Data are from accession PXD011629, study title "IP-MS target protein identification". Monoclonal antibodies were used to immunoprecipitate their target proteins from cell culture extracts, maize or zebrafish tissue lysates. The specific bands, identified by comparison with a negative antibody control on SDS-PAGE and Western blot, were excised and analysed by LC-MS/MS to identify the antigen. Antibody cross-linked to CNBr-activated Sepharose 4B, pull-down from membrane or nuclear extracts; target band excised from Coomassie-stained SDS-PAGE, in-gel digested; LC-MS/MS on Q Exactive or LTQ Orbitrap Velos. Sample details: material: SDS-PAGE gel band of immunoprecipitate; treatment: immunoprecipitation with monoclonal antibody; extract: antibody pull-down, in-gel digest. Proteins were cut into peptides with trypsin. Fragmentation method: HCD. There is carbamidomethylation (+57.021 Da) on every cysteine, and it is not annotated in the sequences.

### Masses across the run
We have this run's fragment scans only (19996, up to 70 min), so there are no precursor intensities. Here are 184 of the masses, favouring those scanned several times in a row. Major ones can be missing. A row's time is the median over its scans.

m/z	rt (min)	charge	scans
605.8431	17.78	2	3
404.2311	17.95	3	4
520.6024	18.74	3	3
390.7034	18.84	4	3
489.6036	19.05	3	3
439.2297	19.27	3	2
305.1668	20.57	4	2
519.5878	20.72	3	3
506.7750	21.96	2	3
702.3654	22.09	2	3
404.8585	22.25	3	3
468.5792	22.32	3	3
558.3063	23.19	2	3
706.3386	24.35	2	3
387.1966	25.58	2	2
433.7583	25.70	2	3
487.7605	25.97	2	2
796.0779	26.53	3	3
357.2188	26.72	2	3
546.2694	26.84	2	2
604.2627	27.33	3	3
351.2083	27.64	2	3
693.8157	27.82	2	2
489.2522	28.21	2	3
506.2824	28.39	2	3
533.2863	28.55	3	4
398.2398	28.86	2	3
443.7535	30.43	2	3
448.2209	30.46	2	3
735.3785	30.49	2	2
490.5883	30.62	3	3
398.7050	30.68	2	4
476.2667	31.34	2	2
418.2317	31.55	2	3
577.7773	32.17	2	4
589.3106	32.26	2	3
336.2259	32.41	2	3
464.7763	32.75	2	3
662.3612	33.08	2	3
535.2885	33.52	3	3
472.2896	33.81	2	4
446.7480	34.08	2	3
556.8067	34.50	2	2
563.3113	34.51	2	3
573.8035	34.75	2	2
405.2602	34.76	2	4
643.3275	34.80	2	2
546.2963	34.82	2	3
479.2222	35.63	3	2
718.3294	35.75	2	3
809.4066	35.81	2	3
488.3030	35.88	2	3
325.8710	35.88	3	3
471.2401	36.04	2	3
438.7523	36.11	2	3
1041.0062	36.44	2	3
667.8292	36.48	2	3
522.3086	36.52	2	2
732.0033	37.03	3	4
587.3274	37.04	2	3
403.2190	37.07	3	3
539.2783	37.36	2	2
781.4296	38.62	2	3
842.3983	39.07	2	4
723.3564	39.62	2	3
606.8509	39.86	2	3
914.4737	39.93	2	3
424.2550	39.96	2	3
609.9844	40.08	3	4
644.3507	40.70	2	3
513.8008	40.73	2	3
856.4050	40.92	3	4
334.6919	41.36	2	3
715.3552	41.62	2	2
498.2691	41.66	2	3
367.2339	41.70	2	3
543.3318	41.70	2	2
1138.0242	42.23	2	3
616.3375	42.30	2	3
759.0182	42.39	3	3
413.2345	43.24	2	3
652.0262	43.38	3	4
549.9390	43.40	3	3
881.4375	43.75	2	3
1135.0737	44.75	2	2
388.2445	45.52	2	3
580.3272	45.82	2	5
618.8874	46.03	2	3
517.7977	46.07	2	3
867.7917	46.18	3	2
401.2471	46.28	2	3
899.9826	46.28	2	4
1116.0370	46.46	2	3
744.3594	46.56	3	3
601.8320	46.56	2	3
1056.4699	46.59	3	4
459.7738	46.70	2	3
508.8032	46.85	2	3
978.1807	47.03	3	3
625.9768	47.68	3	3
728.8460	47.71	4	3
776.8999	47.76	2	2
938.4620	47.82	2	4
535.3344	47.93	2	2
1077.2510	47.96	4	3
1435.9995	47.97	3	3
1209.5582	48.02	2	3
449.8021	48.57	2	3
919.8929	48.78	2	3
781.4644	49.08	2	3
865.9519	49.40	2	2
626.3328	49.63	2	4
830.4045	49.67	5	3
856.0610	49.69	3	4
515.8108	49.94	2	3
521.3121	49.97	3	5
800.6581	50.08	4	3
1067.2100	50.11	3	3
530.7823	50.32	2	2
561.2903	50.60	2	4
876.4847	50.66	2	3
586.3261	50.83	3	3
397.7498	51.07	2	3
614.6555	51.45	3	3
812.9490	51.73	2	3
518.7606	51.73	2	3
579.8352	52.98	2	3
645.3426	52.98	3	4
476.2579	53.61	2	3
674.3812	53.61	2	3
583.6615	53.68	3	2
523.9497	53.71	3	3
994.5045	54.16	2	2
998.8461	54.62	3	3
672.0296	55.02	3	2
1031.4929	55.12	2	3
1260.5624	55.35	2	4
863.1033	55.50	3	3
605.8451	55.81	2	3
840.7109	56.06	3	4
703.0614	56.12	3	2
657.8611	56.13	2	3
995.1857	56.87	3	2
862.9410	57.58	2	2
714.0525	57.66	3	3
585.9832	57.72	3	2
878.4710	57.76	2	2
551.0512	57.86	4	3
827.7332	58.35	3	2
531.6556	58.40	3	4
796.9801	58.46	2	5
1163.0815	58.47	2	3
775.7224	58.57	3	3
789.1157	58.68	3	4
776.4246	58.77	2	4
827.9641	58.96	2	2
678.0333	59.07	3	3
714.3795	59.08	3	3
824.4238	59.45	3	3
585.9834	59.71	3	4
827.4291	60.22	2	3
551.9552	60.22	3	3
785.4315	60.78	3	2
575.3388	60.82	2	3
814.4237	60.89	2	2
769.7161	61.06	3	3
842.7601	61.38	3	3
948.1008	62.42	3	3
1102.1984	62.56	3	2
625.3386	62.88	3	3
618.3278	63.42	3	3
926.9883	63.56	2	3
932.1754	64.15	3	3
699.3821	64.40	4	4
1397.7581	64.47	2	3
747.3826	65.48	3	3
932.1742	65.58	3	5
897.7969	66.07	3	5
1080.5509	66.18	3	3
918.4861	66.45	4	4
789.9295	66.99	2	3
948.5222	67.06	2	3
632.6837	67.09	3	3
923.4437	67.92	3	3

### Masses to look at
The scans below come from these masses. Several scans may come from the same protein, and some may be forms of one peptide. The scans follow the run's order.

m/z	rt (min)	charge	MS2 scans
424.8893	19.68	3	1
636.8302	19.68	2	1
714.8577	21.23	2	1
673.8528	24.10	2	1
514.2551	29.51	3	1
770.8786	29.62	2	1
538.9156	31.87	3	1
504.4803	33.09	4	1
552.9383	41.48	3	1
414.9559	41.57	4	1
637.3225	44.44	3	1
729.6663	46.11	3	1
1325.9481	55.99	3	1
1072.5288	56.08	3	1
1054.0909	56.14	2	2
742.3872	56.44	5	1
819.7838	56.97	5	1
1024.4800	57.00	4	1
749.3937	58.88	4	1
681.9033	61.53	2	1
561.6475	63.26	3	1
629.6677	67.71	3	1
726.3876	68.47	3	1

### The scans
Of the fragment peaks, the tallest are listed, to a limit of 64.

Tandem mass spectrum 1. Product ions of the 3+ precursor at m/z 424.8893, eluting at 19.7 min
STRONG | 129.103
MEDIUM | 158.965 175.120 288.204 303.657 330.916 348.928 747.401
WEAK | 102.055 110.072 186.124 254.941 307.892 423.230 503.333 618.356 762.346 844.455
Best match: GKNEPEDSKLR (prob. 0.99)
From: Origin recognition complex subunit 3 (ORC3, Q9UBD5, Homo sapiens)
Matched peaks:
- 175.12: y1
- 288.20: y2
- 503.33: y4
- 618.36: y5
- 747.40: y6
- 844.46: y7
- 186.12: b2
- 102.06: imm E

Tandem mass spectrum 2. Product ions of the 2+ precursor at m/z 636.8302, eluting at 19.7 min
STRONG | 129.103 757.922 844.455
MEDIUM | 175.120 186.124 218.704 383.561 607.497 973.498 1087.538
The same neutral mass as scan 1, at another charge and at about the same time. Shared peaks include that scan's b2, y1 and y7.
Best match: GKNEPEDSKLR (prob. 0.90)
From: Origin recognition complex subunit 3 (ORC3, Q9UBD5, Homo sapiens)
Matched peaks:
- 175.12: y1
- 844.46: y7
- 973.50: y8
- 1087.54: y9
- 186.12: b2

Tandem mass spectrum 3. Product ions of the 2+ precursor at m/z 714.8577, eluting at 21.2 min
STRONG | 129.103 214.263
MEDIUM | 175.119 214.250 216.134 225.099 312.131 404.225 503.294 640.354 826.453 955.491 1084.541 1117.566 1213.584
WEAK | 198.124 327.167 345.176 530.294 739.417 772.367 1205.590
Best match: SKEEESVHVTQR (prob. 0.99)
From: Origin recognition complex subunit 3 (ORC3, Q9UBD5, Homo sapiens)
Matched peaks:
- 175.12: y1
- 404.23: y3
- 503.29: y4
- 640.35: y5
- 739.42: y6
- 826.45: y7
- 955.49: y8
- 1084.54: y9
- 1213.58: y10
- 216.13: b2
- 345.18: b3
- 198.12: b2-H2O
- 327.17: b3-H2O

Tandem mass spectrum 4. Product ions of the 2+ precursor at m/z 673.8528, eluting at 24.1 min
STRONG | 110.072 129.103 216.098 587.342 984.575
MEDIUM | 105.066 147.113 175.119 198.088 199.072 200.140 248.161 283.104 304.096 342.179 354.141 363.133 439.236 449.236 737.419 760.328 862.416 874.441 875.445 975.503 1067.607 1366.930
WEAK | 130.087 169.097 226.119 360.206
Best match: SQM(ox)PTAKPLETK (prob. 0.90)
From: Transcription initiation factor TFIID subunit 3 (TAF3, Q5VWG9, Homo sapiens)
Matched peaks:
- 147.11: y1
- 248.16: y2
- 587.34: y5
- 984.58: y9
- 216.10: b2
- 363.13: b3
- 129.10: y1-H2O
- 130.09: y1-NH3
- 1067.61: y10-CH4SO
- 198.09: b2-H2O
- 199.07: b2-NH3

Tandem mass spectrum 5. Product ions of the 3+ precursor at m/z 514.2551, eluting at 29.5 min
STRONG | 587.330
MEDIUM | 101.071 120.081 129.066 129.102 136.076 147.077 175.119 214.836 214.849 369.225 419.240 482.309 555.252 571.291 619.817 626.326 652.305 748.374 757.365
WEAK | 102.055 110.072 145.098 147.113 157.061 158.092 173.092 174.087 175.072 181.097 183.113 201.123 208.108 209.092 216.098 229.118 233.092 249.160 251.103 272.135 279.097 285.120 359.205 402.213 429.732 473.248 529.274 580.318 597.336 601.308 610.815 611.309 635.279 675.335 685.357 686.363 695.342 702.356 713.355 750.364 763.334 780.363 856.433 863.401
Best match: SSQPPADRDPAPFR (prob. 0.99)
From: Cleavage and polyadenylation specificity factor subunit 1 (CPSF1, Q10570, Homo sapiens)
Matched peaks:
- 175.12: y1
- 419.24: y3
- 587.33: y5
- 702.36: y6
- 429.73: y7²⁺
- 571.29: y10²⁺
- 619.82: y11²⁺
- 175.07: b2
- 158.09: y1-NH3
- 402.21: y3-NH3
- 473.25: y4-NH3
- 610.82: y11-H2O²⁺
- 611.31: y11-NH3²⁺
- 675.34: y12-NH3²⁺
- 157.06: b2-H2O
- 285.12: b3-H2O
- 147.08: a2
- 216.10: int. SQ
- 272.14: int. DR
- 555.25: int. PADRD
- 652.31: int. PPADRD
- 101.07: imm Q
- 120.08: imm F
Apparently also in the isolation window: TAVCDIPPR (2+), giving b2 173.09, y3 369.23, y4 482.31, y5 597.34, y6 757.37, y7 856.43

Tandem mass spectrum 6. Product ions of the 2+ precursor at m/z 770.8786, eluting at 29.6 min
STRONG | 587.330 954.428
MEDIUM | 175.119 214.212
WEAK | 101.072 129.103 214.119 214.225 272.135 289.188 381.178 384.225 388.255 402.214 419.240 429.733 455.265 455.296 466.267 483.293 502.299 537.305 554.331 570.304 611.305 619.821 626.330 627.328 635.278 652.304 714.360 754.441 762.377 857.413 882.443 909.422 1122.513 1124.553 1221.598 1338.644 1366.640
Same neutral mass as scan 5, in a different charge state and at about the same time. Shared peaks include scan 5's y1, y3, y5, y7²⁺ and y11²⁺.
Best match: SSQPPADRDPAPFR (prob. 0.90)
From: Cleavage and polyadenylation specificity factor subunit 1 (CPSF1, Q10570, Homo sapiens)
Matched peaks:
- 175.12: y1
- 419.24: y3
- 587.33: y5
- 429.73: y7²⁺
- 619.82: y11²⁺
- 954.43: b9
- 1122.51: b11
- 1366.64: b13
- 402.21: y3-NH3
- 570.30: y5-NH3
- 1124.55: y10-NH3
- 1221.60: y11-NH3
- 611.31: y11-NH3²⁺
- 1338.64: a13
- 272.14: int. DR
- 381.18: int. PPAD
- 652.30: int. PPADRD
- 101.07: imm Q

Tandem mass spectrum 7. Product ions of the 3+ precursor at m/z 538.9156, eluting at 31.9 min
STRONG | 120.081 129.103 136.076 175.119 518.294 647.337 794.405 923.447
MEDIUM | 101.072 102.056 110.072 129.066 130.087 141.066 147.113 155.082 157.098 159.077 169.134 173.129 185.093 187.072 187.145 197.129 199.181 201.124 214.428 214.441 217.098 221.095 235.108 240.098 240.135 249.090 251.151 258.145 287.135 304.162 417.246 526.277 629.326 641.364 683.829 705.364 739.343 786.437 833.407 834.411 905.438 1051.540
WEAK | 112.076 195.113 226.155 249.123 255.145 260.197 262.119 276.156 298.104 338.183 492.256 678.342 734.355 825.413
Best match: M(ox)TGEEKEFETIER (prob. 0.99)
From: Cleavage and polyadenylation specificity factor subunit 1 (CPSF1, Q10570, Homo sapiens)
Matched peaks:
- 175.12: y1
- 304.16: y2
- 417.25: y3
- 518.29: y4
- 647.34: y5
- 794.41: y6
- 923.45: y7
- 1051.54: y8
- 526.28: y8²⁺
- 683.83: y11²⁺
- 734.36: y12²⁺
- 249.09: b2
- 287.14: y2-NH3
- 629.33: y5-H2O
- 905.44: y7-H2O
- 185.09: b2-CH4SO
- 221.10: a2
- 141.07: int. TG-H2O
- 159.08: int. TG
- 187.07: int. GE
- 240.14: int. EK-H2O
- 258.15: int. EK
- 102.06: imm E
- 120.08: imm F

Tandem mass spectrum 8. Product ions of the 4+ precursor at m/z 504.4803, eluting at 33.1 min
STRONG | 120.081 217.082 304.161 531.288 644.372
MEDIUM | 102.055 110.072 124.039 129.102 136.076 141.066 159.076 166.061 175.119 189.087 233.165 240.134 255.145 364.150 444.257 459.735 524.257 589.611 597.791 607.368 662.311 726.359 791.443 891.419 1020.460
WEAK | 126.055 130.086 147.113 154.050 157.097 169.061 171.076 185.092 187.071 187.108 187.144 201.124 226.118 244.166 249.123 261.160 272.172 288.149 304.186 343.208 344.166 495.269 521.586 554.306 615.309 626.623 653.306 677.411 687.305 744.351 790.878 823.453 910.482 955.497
Against scan 7, this peptide measures about 400.17 Da heavier. Shared peaks include scan 7's y1 and y2. Moved by the same mass, divided by the ion's charge: that scan's y8²⁺ to 726.36 (y11²⁺ here).
Best match: M(ox)TGEEKEFETIERDER (prob. 0.99)
From: Cleavage and polyadenylation specificity factor subunit 1 (CPSF1, Q10570, Homo sapiens)
Matched peaks:
- 175.12: y1
- 304.16: y2
- 288.15: y4²⁺
- 459.74: y7²⁺
- 524.26: y8²⁺
- 597.79: y9²⁺
- 662.31: y10²⁺
- 726.36: y11²⁺
- 790.88: y12²⁺
- 589.61: y14³⁺
- 687.31: y5-NH3
- 653.31: y10-H2O²⁺
- 185.09: b2-CH4SO
- 102.06: imm E
- 120.08: imm F

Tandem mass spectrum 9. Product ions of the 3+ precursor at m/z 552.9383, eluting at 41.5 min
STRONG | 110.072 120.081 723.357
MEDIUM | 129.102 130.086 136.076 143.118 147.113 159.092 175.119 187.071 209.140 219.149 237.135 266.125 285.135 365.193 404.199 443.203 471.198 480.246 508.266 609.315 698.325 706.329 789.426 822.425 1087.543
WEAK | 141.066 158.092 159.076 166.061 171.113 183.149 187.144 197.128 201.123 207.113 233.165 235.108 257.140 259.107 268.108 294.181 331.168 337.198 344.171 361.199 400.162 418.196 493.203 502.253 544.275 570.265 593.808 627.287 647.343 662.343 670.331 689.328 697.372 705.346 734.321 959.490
Best match: ADFHVGAHVNTFWR (prob. 0.99)
From: Cleavage and polyadenylation specificity factor subunit 1 (CPSF1, Q10570, Homo sapiens)
Matched peaks:
- 175.12: y1
- 361.20: y2
- 508.27: y3
- 609.32: y4
- 723.36: y5
- 822.43: y6
- 959.49: y7
- 480.25: y7²⁺
- 1087.54: y9
- 544.28: y9²⁺
- 593.81: y10²⁺
- 662.34: y11²⁺
- 187.07: b2
- 471.20: b4
- 570.27: b5
- 627.29: b6
- 698.33: b7
- 418.20: b8²⁺
- 158.09: y1-NH3
- 344.17: y2-NH3
- 705.35: y5-H2O
- 706.33: y5-NH3
- 159.08: a2
- 443.20: a4
- 670.33: a7
- 209.14: int. HV-CO
- 237.14: int. HV
- 257.14: int. FH-CO
- 266.13: int. GAH
- 285.14: int. FH
- 365.19: int. HVGA
- 400.16: int. DFH
- 110.07: imm H
- 120.08: imm F
- 159.09: imm W

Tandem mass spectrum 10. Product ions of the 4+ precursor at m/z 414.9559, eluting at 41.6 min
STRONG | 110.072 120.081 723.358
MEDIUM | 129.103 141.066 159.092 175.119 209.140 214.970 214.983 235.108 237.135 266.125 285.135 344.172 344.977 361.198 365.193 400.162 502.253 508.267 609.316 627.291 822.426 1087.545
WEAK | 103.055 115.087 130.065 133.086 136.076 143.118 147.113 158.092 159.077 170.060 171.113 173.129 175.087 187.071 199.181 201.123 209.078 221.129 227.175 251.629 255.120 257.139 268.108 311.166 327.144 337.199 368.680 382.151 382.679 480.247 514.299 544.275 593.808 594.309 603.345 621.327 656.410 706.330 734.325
Same neutral mass as scan 9, at another charge and at about the same time. Shared peaks include scan 9's y3, y4, y5, y6, y7²⁺, y9, y9²⁺ and y10²⁺.
Best match: ADFHVGAHVNTFWR (prob. 0.99)
From: Cleavage and polyadenylation specificity factor subunit 1 (CPSF1, Q10570, Homo sapiens)
Matched peaks:
- 175.12: y1
- 361.20: y2
- 508.27: y3
- 609.32: y4
- 723.36: y5
- 822.43: y6
- 480.25: y7²⁺
- 1087.55: y9
- 544.28: y9²⁺
- 593.81: y10²⁺
- 187.07: b2
- 627.29: b6
- 158.09: y1-NH3
- 706.33: y5-NH3
- 159.08: a2
- 209.14: int. HV-CO
- 237.14: int. HV
- 257.14: int. FH-CO
- 266.13: int. GAH
- 285.14: int. FH
- 365.19: int. HVGA
- 400.16: int. DFH
- 110.07: imm H
- 120.08: imm F
- 159.09: imm W
- 594.31: y10²⁺ isotope

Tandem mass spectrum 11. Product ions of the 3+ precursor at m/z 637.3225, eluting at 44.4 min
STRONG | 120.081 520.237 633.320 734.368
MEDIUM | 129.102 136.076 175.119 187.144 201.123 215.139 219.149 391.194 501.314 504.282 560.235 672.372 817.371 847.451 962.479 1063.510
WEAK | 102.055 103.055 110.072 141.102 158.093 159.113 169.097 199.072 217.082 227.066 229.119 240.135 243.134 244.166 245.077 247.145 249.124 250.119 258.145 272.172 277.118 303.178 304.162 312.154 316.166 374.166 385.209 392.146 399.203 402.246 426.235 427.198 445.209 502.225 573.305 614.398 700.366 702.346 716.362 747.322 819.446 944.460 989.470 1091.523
Best match: FVKEPAFEDITLESER (prob. 0.99)
From: Pre-mRNA-processing factor 40 homolog A (PRPF40A, O75400, Homo sapiens)
Matched peaks:
- 175.12: y1
- 304.16: y2
- 391.19: y3
- 520.24: y4
- 633.32: y5
- 734.37: y6
- 847.45: y7
- 962.48: y8
- 1091.52: y9
- 247.15: b2
- 504.28: b4
- 672.37: b6
- 819.45: b7
- 1063.51: b9
- 158.09: y1-NH3
- 374.17: y3-NH3
- 502.23: y4-H2O
- 716.36: y6-H2O
- 219.15: a2
- 141.10: int. PA-CO
- 169.10: int. PA
- 187.14: int. IT-CO
- 199.07: int. ES-H2O
- 201.12: int. DI-CO
- 215.14: int. IT
- 217.08: int. ES
- 227.07: int. ED-H2O
- 229.12: int. DI
- 240.14: int. KE-H2O
- 243.13: int. LE
- 245.08: int. ED
- 249.12: int. FE-CO
- 258.15: int. KE
- 277.12: int. FE
- 316.17: int. PAF
- 392.15: int. FED
- 426.24: int. KEPA
- 445.21: int. EPAF
- 560.24: int. PAFED
- 102.06: imm E
- 120.08: imm F

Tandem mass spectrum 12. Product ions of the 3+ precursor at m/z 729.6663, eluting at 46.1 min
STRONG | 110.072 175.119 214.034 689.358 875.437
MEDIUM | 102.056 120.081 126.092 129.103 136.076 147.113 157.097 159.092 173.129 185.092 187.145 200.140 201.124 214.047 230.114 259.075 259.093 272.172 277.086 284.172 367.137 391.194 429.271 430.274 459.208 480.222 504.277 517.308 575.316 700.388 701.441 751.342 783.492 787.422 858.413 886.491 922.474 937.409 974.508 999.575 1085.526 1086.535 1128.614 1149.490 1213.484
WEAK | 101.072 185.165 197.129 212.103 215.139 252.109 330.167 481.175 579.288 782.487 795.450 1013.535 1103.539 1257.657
Best match: KAEQM(ox)FGEM(ox)EVWNAISER (prob. 0.99)
From: Pre-mRNA-processing factor 40 homolog A (PRPF40A, O75400, Homo sapiens)
Matched peaks:
- 175.12: y1
- 391.19: y3
- 504.28: y4
- 575.32: y5
- 689.36: y6
- 875.44: y7
- 974.51: y8
- 1103.54: y9
- 200.14: b2
- 751.34: b6
- 937.41: b8
- 1213.48: b10
- 858.41: y7-NH3
- 1149.49: b10-CH4SO
- 330.17: int. ISE
- 481.18: int. M(ox)FGE
- 101.07: imm Q
- 102.06: imm E
- 120.08: imm F
- 159.09: imm W

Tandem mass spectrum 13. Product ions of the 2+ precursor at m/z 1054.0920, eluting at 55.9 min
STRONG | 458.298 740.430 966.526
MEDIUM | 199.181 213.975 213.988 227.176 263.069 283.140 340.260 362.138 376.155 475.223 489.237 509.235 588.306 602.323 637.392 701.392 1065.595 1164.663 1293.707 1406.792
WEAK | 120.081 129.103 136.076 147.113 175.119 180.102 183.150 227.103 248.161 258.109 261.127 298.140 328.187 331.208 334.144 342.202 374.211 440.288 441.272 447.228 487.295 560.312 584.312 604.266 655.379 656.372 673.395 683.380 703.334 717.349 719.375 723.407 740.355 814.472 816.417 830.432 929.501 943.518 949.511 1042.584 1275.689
Best match: ILIM(ox)DVIEVVPEPGQPLTK (prob. 0.99)
From: Cleavage and polyadenylation specificity factor subunit 1 (CPSF1, Q10570, Homo sapiens)
Matched peaks:
- 147.11: y1
- 248.16: y2
- 458.30: y4
- 740.43: y7
- 966.53: y9
- 1065.60: y10
- 1164.66: y11
- 1293.71: y12
- 1406.79: y13
- 227.18: b2
- 340.26: b3
- 487.30: b4
- 602.32: b5
- 701.39: b6
- 814.47: b7
- 943.52: b8
- 1042.58: b9
- 129.10: y1-H2O
- 440.29: y4-H2O
- 441.27: y4-NH3
- 723.41: y7-NH3
- 1275.69: y12-H2O
- 584.31: b5-H2O
- 637.39: b6-CH4SO
- 683.38: b6-H2O
- 199.18: a2
- 673.40: a6
- 227.10: int. PE
- 261.13: int. IM(ox)
- 263.07: int. M(ox)D
- 283.14: int. PGQ
- 328.19: int. DVI
- 342.20: int. VIE
- 362.14: int. M(ox)DV
- 374.21: int. LIM(ox)
- 376.16: int. IM(ox)D
- 475.22: int. IM(ox)DV
- 489.24: int. LIM(ox)D
- 509.24: int. PEPGQ

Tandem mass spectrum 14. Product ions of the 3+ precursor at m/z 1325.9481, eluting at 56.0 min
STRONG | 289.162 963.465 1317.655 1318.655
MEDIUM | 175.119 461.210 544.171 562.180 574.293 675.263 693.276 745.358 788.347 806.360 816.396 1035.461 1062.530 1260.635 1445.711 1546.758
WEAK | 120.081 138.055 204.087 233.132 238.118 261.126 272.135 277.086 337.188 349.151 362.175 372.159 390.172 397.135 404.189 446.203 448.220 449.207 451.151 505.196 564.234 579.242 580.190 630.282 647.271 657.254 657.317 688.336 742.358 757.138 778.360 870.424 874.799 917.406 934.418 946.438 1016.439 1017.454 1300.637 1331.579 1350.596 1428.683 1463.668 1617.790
Best match: EDSTM(ox)ILQTGQEIM(ox)ELDTSGFATQGPTVFAGNIGDNR (prob. 0.99)
From: Cleavage and polyadenylation specificity factor subunit 1 (CPSF1, Q10570, Homo sapiens)
Matched peaks:
- 175.12: y1
- 289.16: y2
- 404.19: y3
- 461.21: y4
- 574.29: y5
- 688.34: y6
- 745.36: y7
- 816.40: y8
- 963.47: y9
- 1062.53: y10
- 1260.64: y12
- 1317.66: y13
- 1445.71: y14
- 1546.76: y15
- 1617.79: y16
- 580.19: b5
- 693.28: b6
- 806.36: b7
- 934.42: b8
- 1035.46: b9
- 272.14: y2-NH3
- 946.44: y9-NH3
- 1300.64: y13-NH3
- 1428.68: y14-NH3
- 562.18: b5-H2O
- 675.26: b6-H2O
- 742.36: b7-CH4SO
- 788.35: b7-H2O
- 870.42: b8-CH4SO
- 1017.45: b9-H2O
- 1331.58: b12-H2O
- 778.36: a7
- 233.13: int. M(ox)I-CO
- 261.13: int. M(ox)I
- 277.09: int. M(ox)E
- 362.18: int. TM(ox)I
- 372.16: int. EIM(ox)-H2O
- 390.17: int. EIM(ox)
- 448.22: int. FATQ
- 449.21: int. STM(ox)I
- 451.15: int. DSTM(ox)
- 505.20: int. M(ox)ELD
- 120.08: imm F
- 1318.66: y13 isotope

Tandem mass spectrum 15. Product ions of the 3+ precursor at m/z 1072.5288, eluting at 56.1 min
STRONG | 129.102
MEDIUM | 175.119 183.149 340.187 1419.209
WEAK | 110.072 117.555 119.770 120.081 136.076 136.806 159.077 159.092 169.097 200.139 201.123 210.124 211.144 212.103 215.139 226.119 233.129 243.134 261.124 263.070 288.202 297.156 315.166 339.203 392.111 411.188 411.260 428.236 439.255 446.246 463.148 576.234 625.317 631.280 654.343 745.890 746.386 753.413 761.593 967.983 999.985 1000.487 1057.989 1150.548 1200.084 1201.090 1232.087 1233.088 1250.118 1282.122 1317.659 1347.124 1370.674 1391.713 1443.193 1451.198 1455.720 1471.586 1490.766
Best match: DAKPLEVYSVDFM(ox)VDNAQLGFLVSDRDR (prob. 0.90)
From: Cleavage and polyadenylation specificity factor subunit 1 (CPSF1, Q10570, Homo sapiens)
Matched peaks:
- 175.12: y1
- 446.25: y3
- 1490.77: y13
- 745.89: y13²⁺
- 999.99: y17²⁺
- 1150.55: y20²⁺
- 1232.09: y21²⁺
- 1451.20: y25²⁺
- 315.17: b3
- 654.34: b6
- 753.41: b7
- 428.24: y3-H2O
- 631.28: y5-NH3
- 967.98: y17-CH4SO²⁺
- 1200.08: y21-CH4SO²⁺
- 1419.21: y25-CH4SO²⁺
- 297.16: b3-H2O
- 159.08: a2
- 340.19: int. PLE
- 439.26: int. PLEV
- 120.08: imm F
- 136.08: imm Y
- 1000.49: y17²⁺ isotope

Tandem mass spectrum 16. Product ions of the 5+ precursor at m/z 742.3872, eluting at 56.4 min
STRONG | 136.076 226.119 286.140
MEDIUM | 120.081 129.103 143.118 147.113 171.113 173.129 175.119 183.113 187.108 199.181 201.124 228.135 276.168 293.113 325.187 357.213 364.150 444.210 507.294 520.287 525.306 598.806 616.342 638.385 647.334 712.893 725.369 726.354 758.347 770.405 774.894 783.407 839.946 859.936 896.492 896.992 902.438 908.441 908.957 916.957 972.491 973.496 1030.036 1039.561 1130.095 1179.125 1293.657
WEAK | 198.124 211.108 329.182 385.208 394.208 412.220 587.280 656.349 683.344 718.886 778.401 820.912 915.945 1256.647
Best match: QSRPYLLVHVDQELLIYEAFPHDSQLGQGNLK (prob. 0.90)
From: Cleavage and polyadenylation specificity factor subunit 1 (CPSF1, Q10570, Homo sapiens)
Matched peaks:
- 147.11: y1
- 616.34: y6
- 598.81: y11²⁺
- 1293.66: y12
- 647.33: y12²⁺
- 820.91: y15²⁺
- 902.44: y16²⁺
- 718.89: b12²⁺
- 783.41: b13²⁺
- 839.95: b14²⁺
- 896.49: b15²⁺
- 129.10: y1-H2O
- 357.21: y3-NH3
- 774.89: b13-NH3²⁺
- 329.18: int. SQL
- 364.15: int. YEA
- 444.21: int. DSQL
- 120.08: imm F
- 136.08: imm Y
- 896.99: b15²⁺ isotope

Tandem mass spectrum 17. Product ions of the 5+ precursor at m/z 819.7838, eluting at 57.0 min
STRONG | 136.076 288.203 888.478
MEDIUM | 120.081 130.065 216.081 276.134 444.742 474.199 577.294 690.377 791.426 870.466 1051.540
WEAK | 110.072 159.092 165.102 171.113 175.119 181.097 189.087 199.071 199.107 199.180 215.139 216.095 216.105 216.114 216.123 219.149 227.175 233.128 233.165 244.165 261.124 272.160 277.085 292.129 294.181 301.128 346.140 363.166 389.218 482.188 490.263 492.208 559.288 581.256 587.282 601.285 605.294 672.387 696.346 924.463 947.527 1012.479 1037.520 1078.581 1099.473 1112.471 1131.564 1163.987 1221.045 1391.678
Best match: ESFQIFLDELHEHGQLHSM(ox)SSWM(ox)ELYPTISSDIR (prob. 0.90)
From: Pre-mRNA-processing factor 40 homolog A (PRPF40A, O75400, Homo sapiens)
Matched peaks:
- 175.12: y1
- 288.20: y2
- 490.26: y4
- 577.29: y5
- 690.38: y6
- 791.43: y7
- 888.48: y8
- 444.74: y8²⁺
- 1051.54: y9
- 492.21: b4
- 605.29: b5
- 559.29: y5-H2O
- 870.47: y8-H2O
- 199.07: b2-H2O
- 346.14: b3-H2O
- 474.20: b4-H2O
- 587.28: b5-H2O
- 189.09: a2
- 171.11: int. PT-CO
- 181.10: int. PT-H2O
- 199.11: int. PT
- 215.14: int. TI
- 233.13: int. YP-CO
- 261.12: int. YP
- 276.13: int. FQ
- 277.09: int. M(ox)E
- 363.17: int. SFQ
- 389.22: int. FQI
- 601.29: int. PTISSD
- 110.07: imm H
- 120.08: imm F
- 136.08: imm Y
- 159.09: imm W

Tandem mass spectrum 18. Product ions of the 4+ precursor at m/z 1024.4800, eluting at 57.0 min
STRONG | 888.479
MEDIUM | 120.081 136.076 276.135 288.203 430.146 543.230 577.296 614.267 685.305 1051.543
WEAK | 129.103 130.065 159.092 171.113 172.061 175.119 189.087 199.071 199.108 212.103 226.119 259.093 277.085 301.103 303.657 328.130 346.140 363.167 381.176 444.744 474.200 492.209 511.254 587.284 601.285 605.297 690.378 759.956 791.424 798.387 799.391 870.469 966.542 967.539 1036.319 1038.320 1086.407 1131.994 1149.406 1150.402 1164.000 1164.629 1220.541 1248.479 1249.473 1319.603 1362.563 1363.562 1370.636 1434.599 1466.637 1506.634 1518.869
The same neutral mass as scan 17, at another charge and at about the same time. The peaks in common include that scan's y1, y2, y5, y6, y7, y8, y8²⁺ and y9.
Best match: ESFQIFLDELHEHGQLHSM(ox)SSWM(ox)ELYPTISSDIR (prob. 0.90)
From: Pre-mRNA-processing factor 40 homolog A (PRPF40A, O75400, Homo sapiens)
Matched peaks:
- 175.12: y1
- 288.20: y2
- 577.30: y5
- 690.38: y6
- 791.42: y7
- 888.48: y8
- 444.74: y8²⁺
- 1051.54: y9
- 1164.63: y10
- 492.21: b4
- 605.30: b5
- 870.47: y8-H2O
- 199.07: b2-H2O
- 346.14: b3-H2O
- 474.20: b4-H2O
- 587.28: b5-H2O
- 189.09: a2
- 171.11: int. PT-CO
- 199.11: int. PT
- 276.14: int. FQ
- 277.09: int. M(ox)E
- 363.17: int. SFQ
- 601.29: int. PTISSD
- 120.08: imm F
- 136.08: imm Y
- 159.09: imm W

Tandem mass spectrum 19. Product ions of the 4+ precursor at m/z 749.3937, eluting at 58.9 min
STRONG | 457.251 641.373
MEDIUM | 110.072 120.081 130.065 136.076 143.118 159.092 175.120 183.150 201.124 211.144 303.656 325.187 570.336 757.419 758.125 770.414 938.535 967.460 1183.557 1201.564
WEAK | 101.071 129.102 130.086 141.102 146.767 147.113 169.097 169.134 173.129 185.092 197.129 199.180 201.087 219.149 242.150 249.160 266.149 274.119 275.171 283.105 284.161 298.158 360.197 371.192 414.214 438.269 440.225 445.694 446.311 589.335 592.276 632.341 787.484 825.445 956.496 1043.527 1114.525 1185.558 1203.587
Best match: YIHPQQEAFSIQLISPVSWEAIPNAR (prob. 0.90)
From: Cleavage and polyadenylation specificity factor subunit 1 (CPSF1, Q10570, Homo sapiens)
Matched peaks:
- 175.12: y1
- 360.20: y3
- 457.25: y4
- 570.34: y5
- 641.37: y6
- 770.41: y7
- 956.50: y8
- 1043.53: y9
- 414.21: b3
- 967.46: b8
- 1114.53: b9
- 1201.56: b10
- 440.23: y4-NH3
- 1183.56: b10-H2O
- 592.28: b10-H2O²⁺
- 249.16: a2
- 169.13: int. PV-CO
- 173.13: int. SI-CO
- 183.15: int. IP-CO
- 185.09: int. SP
- 197.13: int. PV
- 201.09: int. EA
- 201.12: int. SI
- 211.14: int. IP
- 242.15: int. IQ
- 266.15: int. SPV-H2O
- 274.12: int. SW
- 284.16: int. SPV
- 325.19: int. IPN
- 371.19: int. SPVS
- 101.07: imm Q
- 110.07: imm H
- 120.08: imm F
- 136.08: imm Y
- 159.09: imm W

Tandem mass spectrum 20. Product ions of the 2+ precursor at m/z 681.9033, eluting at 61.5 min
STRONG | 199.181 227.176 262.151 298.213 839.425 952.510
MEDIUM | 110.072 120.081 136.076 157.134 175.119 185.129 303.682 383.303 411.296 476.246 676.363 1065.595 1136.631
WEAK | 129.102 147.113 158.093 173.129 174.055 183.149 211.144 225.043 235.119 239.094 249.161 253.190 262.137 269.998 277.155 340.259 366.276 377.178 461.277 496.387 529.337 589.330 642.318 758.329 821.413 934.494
Best match: LLAILYSIVDSR (prob. 0.99)
From: Origin recognition complex subunit 5 (ORC5, O43913, Homo sapiens)
Matched peaks:
- 175.12: y1
- 262.15: y2
- 377.18: y3
- 476.25: y4
- 589.33: y5
- 676.36: y6
- 839.43: y7
- 952.51: y8
- 1065.60: y9
- 1136.63: y10
- 227.18: b2
- 298.21: b3
- 411.30: b4
- 158.09: y1-NH3
- 821.41: y7-H2O
- 934.49: y8-H2O
- 199.18: a2
- 383.30: a4
- 157.13: int. LA-CO
- 185.13: int. LA
- 249.16: int. LY-CO
- 277.16: int. LY
- 461.28: int. AILY
- 136.08: imm Y

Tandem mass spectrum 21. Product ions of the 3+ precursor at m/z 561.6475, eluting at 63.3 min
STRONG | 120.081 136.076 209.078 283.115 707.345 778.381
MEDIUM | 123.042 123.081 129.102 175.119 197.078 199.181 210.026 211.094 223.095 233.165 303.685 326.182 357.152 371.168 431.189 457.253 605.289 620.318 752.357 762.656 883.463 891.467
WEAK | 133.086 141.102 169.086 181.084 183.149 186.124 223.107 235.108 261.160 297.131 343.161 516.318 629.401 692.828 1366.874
Best match: FILIAAYLASYNPAR (prob. 0.99)
From: Origin recognition complex subunit 5 (ORC5, O43913, Homo sapiens)
Matched peaks:
- 175.12: y1
- 457.25: y4
- 620.32: y5
- 707.35: y6
- 778.38: y7
- 891.47: y8
- 261.16: b2
- 629.40: b6
- 326.18: y3-NH3
- 233.17: a2
- 235.11: int. AY
- 120.08: imm F
- 136.08: imm Y

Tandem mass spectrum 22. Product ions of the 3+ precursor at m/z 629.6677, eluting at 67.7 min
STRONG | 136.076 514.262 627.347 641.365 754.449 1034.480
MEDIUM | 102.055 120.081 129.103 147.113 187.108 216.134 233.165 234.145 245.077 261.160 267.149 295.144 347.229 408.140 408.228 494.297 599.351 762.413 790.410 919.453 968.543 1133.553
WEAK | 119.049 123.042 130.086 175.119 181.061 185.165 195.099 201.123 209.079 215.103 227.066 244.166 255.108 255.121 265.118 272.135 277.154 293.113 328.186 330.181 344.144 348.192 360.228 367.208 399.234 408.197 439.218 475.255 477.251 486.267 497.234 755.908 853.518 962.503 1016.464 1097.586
Best match: DRLEIYEDVLFFLSK (prob. 0.99)
From: Pre-mRNA-processing factor 40 homolog A (PRPF40A, O75400, Homo sapiens)
Matched peaks:
- 147.11: y1
- 234.15: y2
- 347.23: y3
- 494.30: y4
- 641.37: y5
- 754.45: y6
- 853.52: y7
- 968.54: y8
- 1097.59: y9
- 272.14: b2
- 514.26: b4
- 627.35: b5
- 790.41: b6
- 919.45: b7
- 1034.48: b8
- 1133.55: b9
- 129.10: y1-H2O
- 130.09: y1-NH3
- 216.13: y2-H2O
- 255.11: b2-NH3
- 367.21: b3-H2O
- 497.23: b4-NH3
- 1016.46: b8-H2O
- 486.27: a4
- 599.35: a5
- 762.41: a6
- 187.11: int. DV-CO
- 201.12: int. LS
- 215.10: int. DV
- 227.07: int. ED-H2O
- 233.17: int. LF-CO
- 245.08: int. ED
- 261.16: int. LF
- 265.12: int. YE-CO
- 267.15: int. FF-CO
- 277.15: int. IY
- 293.11: int. YE
- 295.14: int. FF
- 328.19: int. DVL
- 330.18: int. FLS-H2O
- 344.14: int. EDV
- 348.19: int. FLS
- 360.23: int. VLF
- 399.23: int. RLE
- 408.14: int. YED
- 408.23: int. LFF
- 475.26: int. DVLF
- 102.06: imm E
- 120.08: imm F
- 136.08: imm Y

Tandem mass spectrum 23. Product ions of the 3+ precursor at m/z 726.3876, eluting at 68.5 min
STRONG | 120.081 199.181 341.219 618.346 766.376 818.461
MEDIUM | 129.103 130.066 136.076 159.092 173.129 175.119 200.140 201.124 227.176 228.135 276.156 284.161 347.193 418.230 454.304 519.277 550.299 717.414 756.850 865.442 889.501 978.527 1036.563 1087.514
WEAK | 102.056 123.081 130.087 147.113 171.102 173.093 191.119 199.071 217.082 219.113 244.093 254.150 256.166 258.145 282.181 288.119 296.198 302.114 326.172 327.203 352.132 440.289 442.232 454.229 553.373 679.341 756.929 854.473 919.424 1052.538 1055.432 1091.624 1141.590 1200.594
Best match: LINLVDWSEAFATVVTAAEK (prob. 0.99)
From: Origin recognition complex subunit 3 (ORC3, Q9UBD5, Homo sapiens)
Matched peaks:
- 147.11: y1
- 276.16: y2
- 347.19: y3
- 418.23: y4
- 519.28: y5
- 618.35: y6
- 717.41: y7
- 818.46: y8
- 889.50: y9
- 1036.56: y10
- 227.18: b2
- 341.22: b3
- 454.30: b4
- 553.37: b5
- 854.47: b7
- 1141.59: b10
- 129.10: y1-H2O
- 130.09: y1-NH3
- 258.15: y2-H2O
- 1052.54: b9-H2O
- 199.18: a2
- 173.09: int. AT
- 173.13: int. TV-CO
- 191.12: int. AF-CO
- 199.07: int. SE-H2O
- 200.14: int. IN-CO
- 201.12: int. TV
- 217.08: int. SE
- 219.11: int. AF
- 228.14: int. IN
- 288.12: int. SEA
- 302.11: int. DW
- 327.20: int. NLV
- 440.29: int. INLV
- 442.23: int. NLVD
- 102.06: imm E
- 120.08: imm F
- 159.09: imm W

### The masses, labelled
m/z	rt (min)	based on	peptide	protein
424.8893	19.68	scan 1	GKNEPEDSKLR	ORC3
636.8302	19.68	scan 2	GKNEPEDSKLR	ORC3
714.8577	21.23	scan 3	SKEEESVHVTQR	ORC3
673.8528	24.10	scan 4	SQM(ox)PTAKPLETK	TAF3
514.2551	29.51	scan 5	SSQPPADRDPAPFR	CPSF1
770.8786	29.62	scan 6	SSQPPADRDPAPFR	CPSF1
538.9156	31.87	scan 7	M(ox)TGEEKEFETIER	CPSF1
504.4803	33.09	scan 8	M(ox)TGEEKEFETIERDER	CPSF1
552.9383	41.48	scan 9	ADFHVGAHVNTFWR	CPSF1
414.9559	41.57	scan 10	ADFHVGAHVNTFWR	CPSF1
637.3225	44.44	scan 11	FVKEPAFEDITLESER	PRPF40A
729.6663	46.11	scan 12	KAEQM(ox)FGEM(ox)EVWNAISER	PRPF40A
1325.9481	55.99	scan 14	EDSTM(ox)ILQTGQEIM(ox)ELDTSGFATQGPTVFAGNIGDNR	CPSF1
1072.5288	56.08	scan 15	DAKPLEVYSVDFM(ox)VDNAQLGFLVSDRDR	CPSF1
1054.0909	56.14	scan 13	ILIM(ox)DVIEVVPEPGQPLTK	CPSF1
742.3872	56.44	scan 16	QSRPYLLVHVDQELLIYEAFPHDSQLGQGNLK	CPSF1
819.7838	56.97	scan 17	ESFQIFLDELHEHGQLHSM(ox)SSWM(ox)ELYPTISSDIR	PRPF40A
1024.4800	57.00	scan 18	ESFQIFLDELHEHGQLHSM(ox)SSWM(ox)ELYPTISSDIR	PRPF40A
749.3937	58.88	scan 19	YIHPQQEAFSIQLISPVSWEAIPNAR	CPSF1
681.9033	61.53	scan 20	LLAILYSIVDSR	ORC5
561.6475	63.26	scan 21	FILIAAYLASYNPAR	ORC5
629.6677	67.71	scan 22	DRLEIYEDVLFFLSK	PRPF40A
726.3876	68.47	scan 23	LINLVDWSEAFATVVTAAEK	ORC3

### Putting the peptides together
- Scans 1, 2, 3 and 23: 3 peptides of Origin recognition complex subunit 3 (ORC3, Q9UBD5, Homo sapiens). These scans cover residues 33-43, 164-175 and 642-661 of its 711 residues.
- Scans 5, 6, 7, 8, 9, 10, 13, 14, 15, 16 and 19: 9 peptides of Cleavage and polyadenylation specificity factor subunit 1 (CPSF1, Q10570, Homo sapiens). These scans cover residues 580-616, 765-778, 858-889, 1050-1091, 1139-1157, 1249-1276 and 1300-1313 of its 1443 residues.
- Scans 11, 12, 17, 18 and 22: 4 peptides of Pre-mRNA-processing factor 40 homolog A (PRPF40A, O75400, Homo sapiens). These scans cover residues 485-517, 612-645 and 774-789 of its 957 residues.
- Scans 20 and 21: 2 peptides of Origin recognition complex subunit 5 (ORC5, O43913, Homo sapiens). These scans cover residues 308-322 and 362-373 of its 435 residues.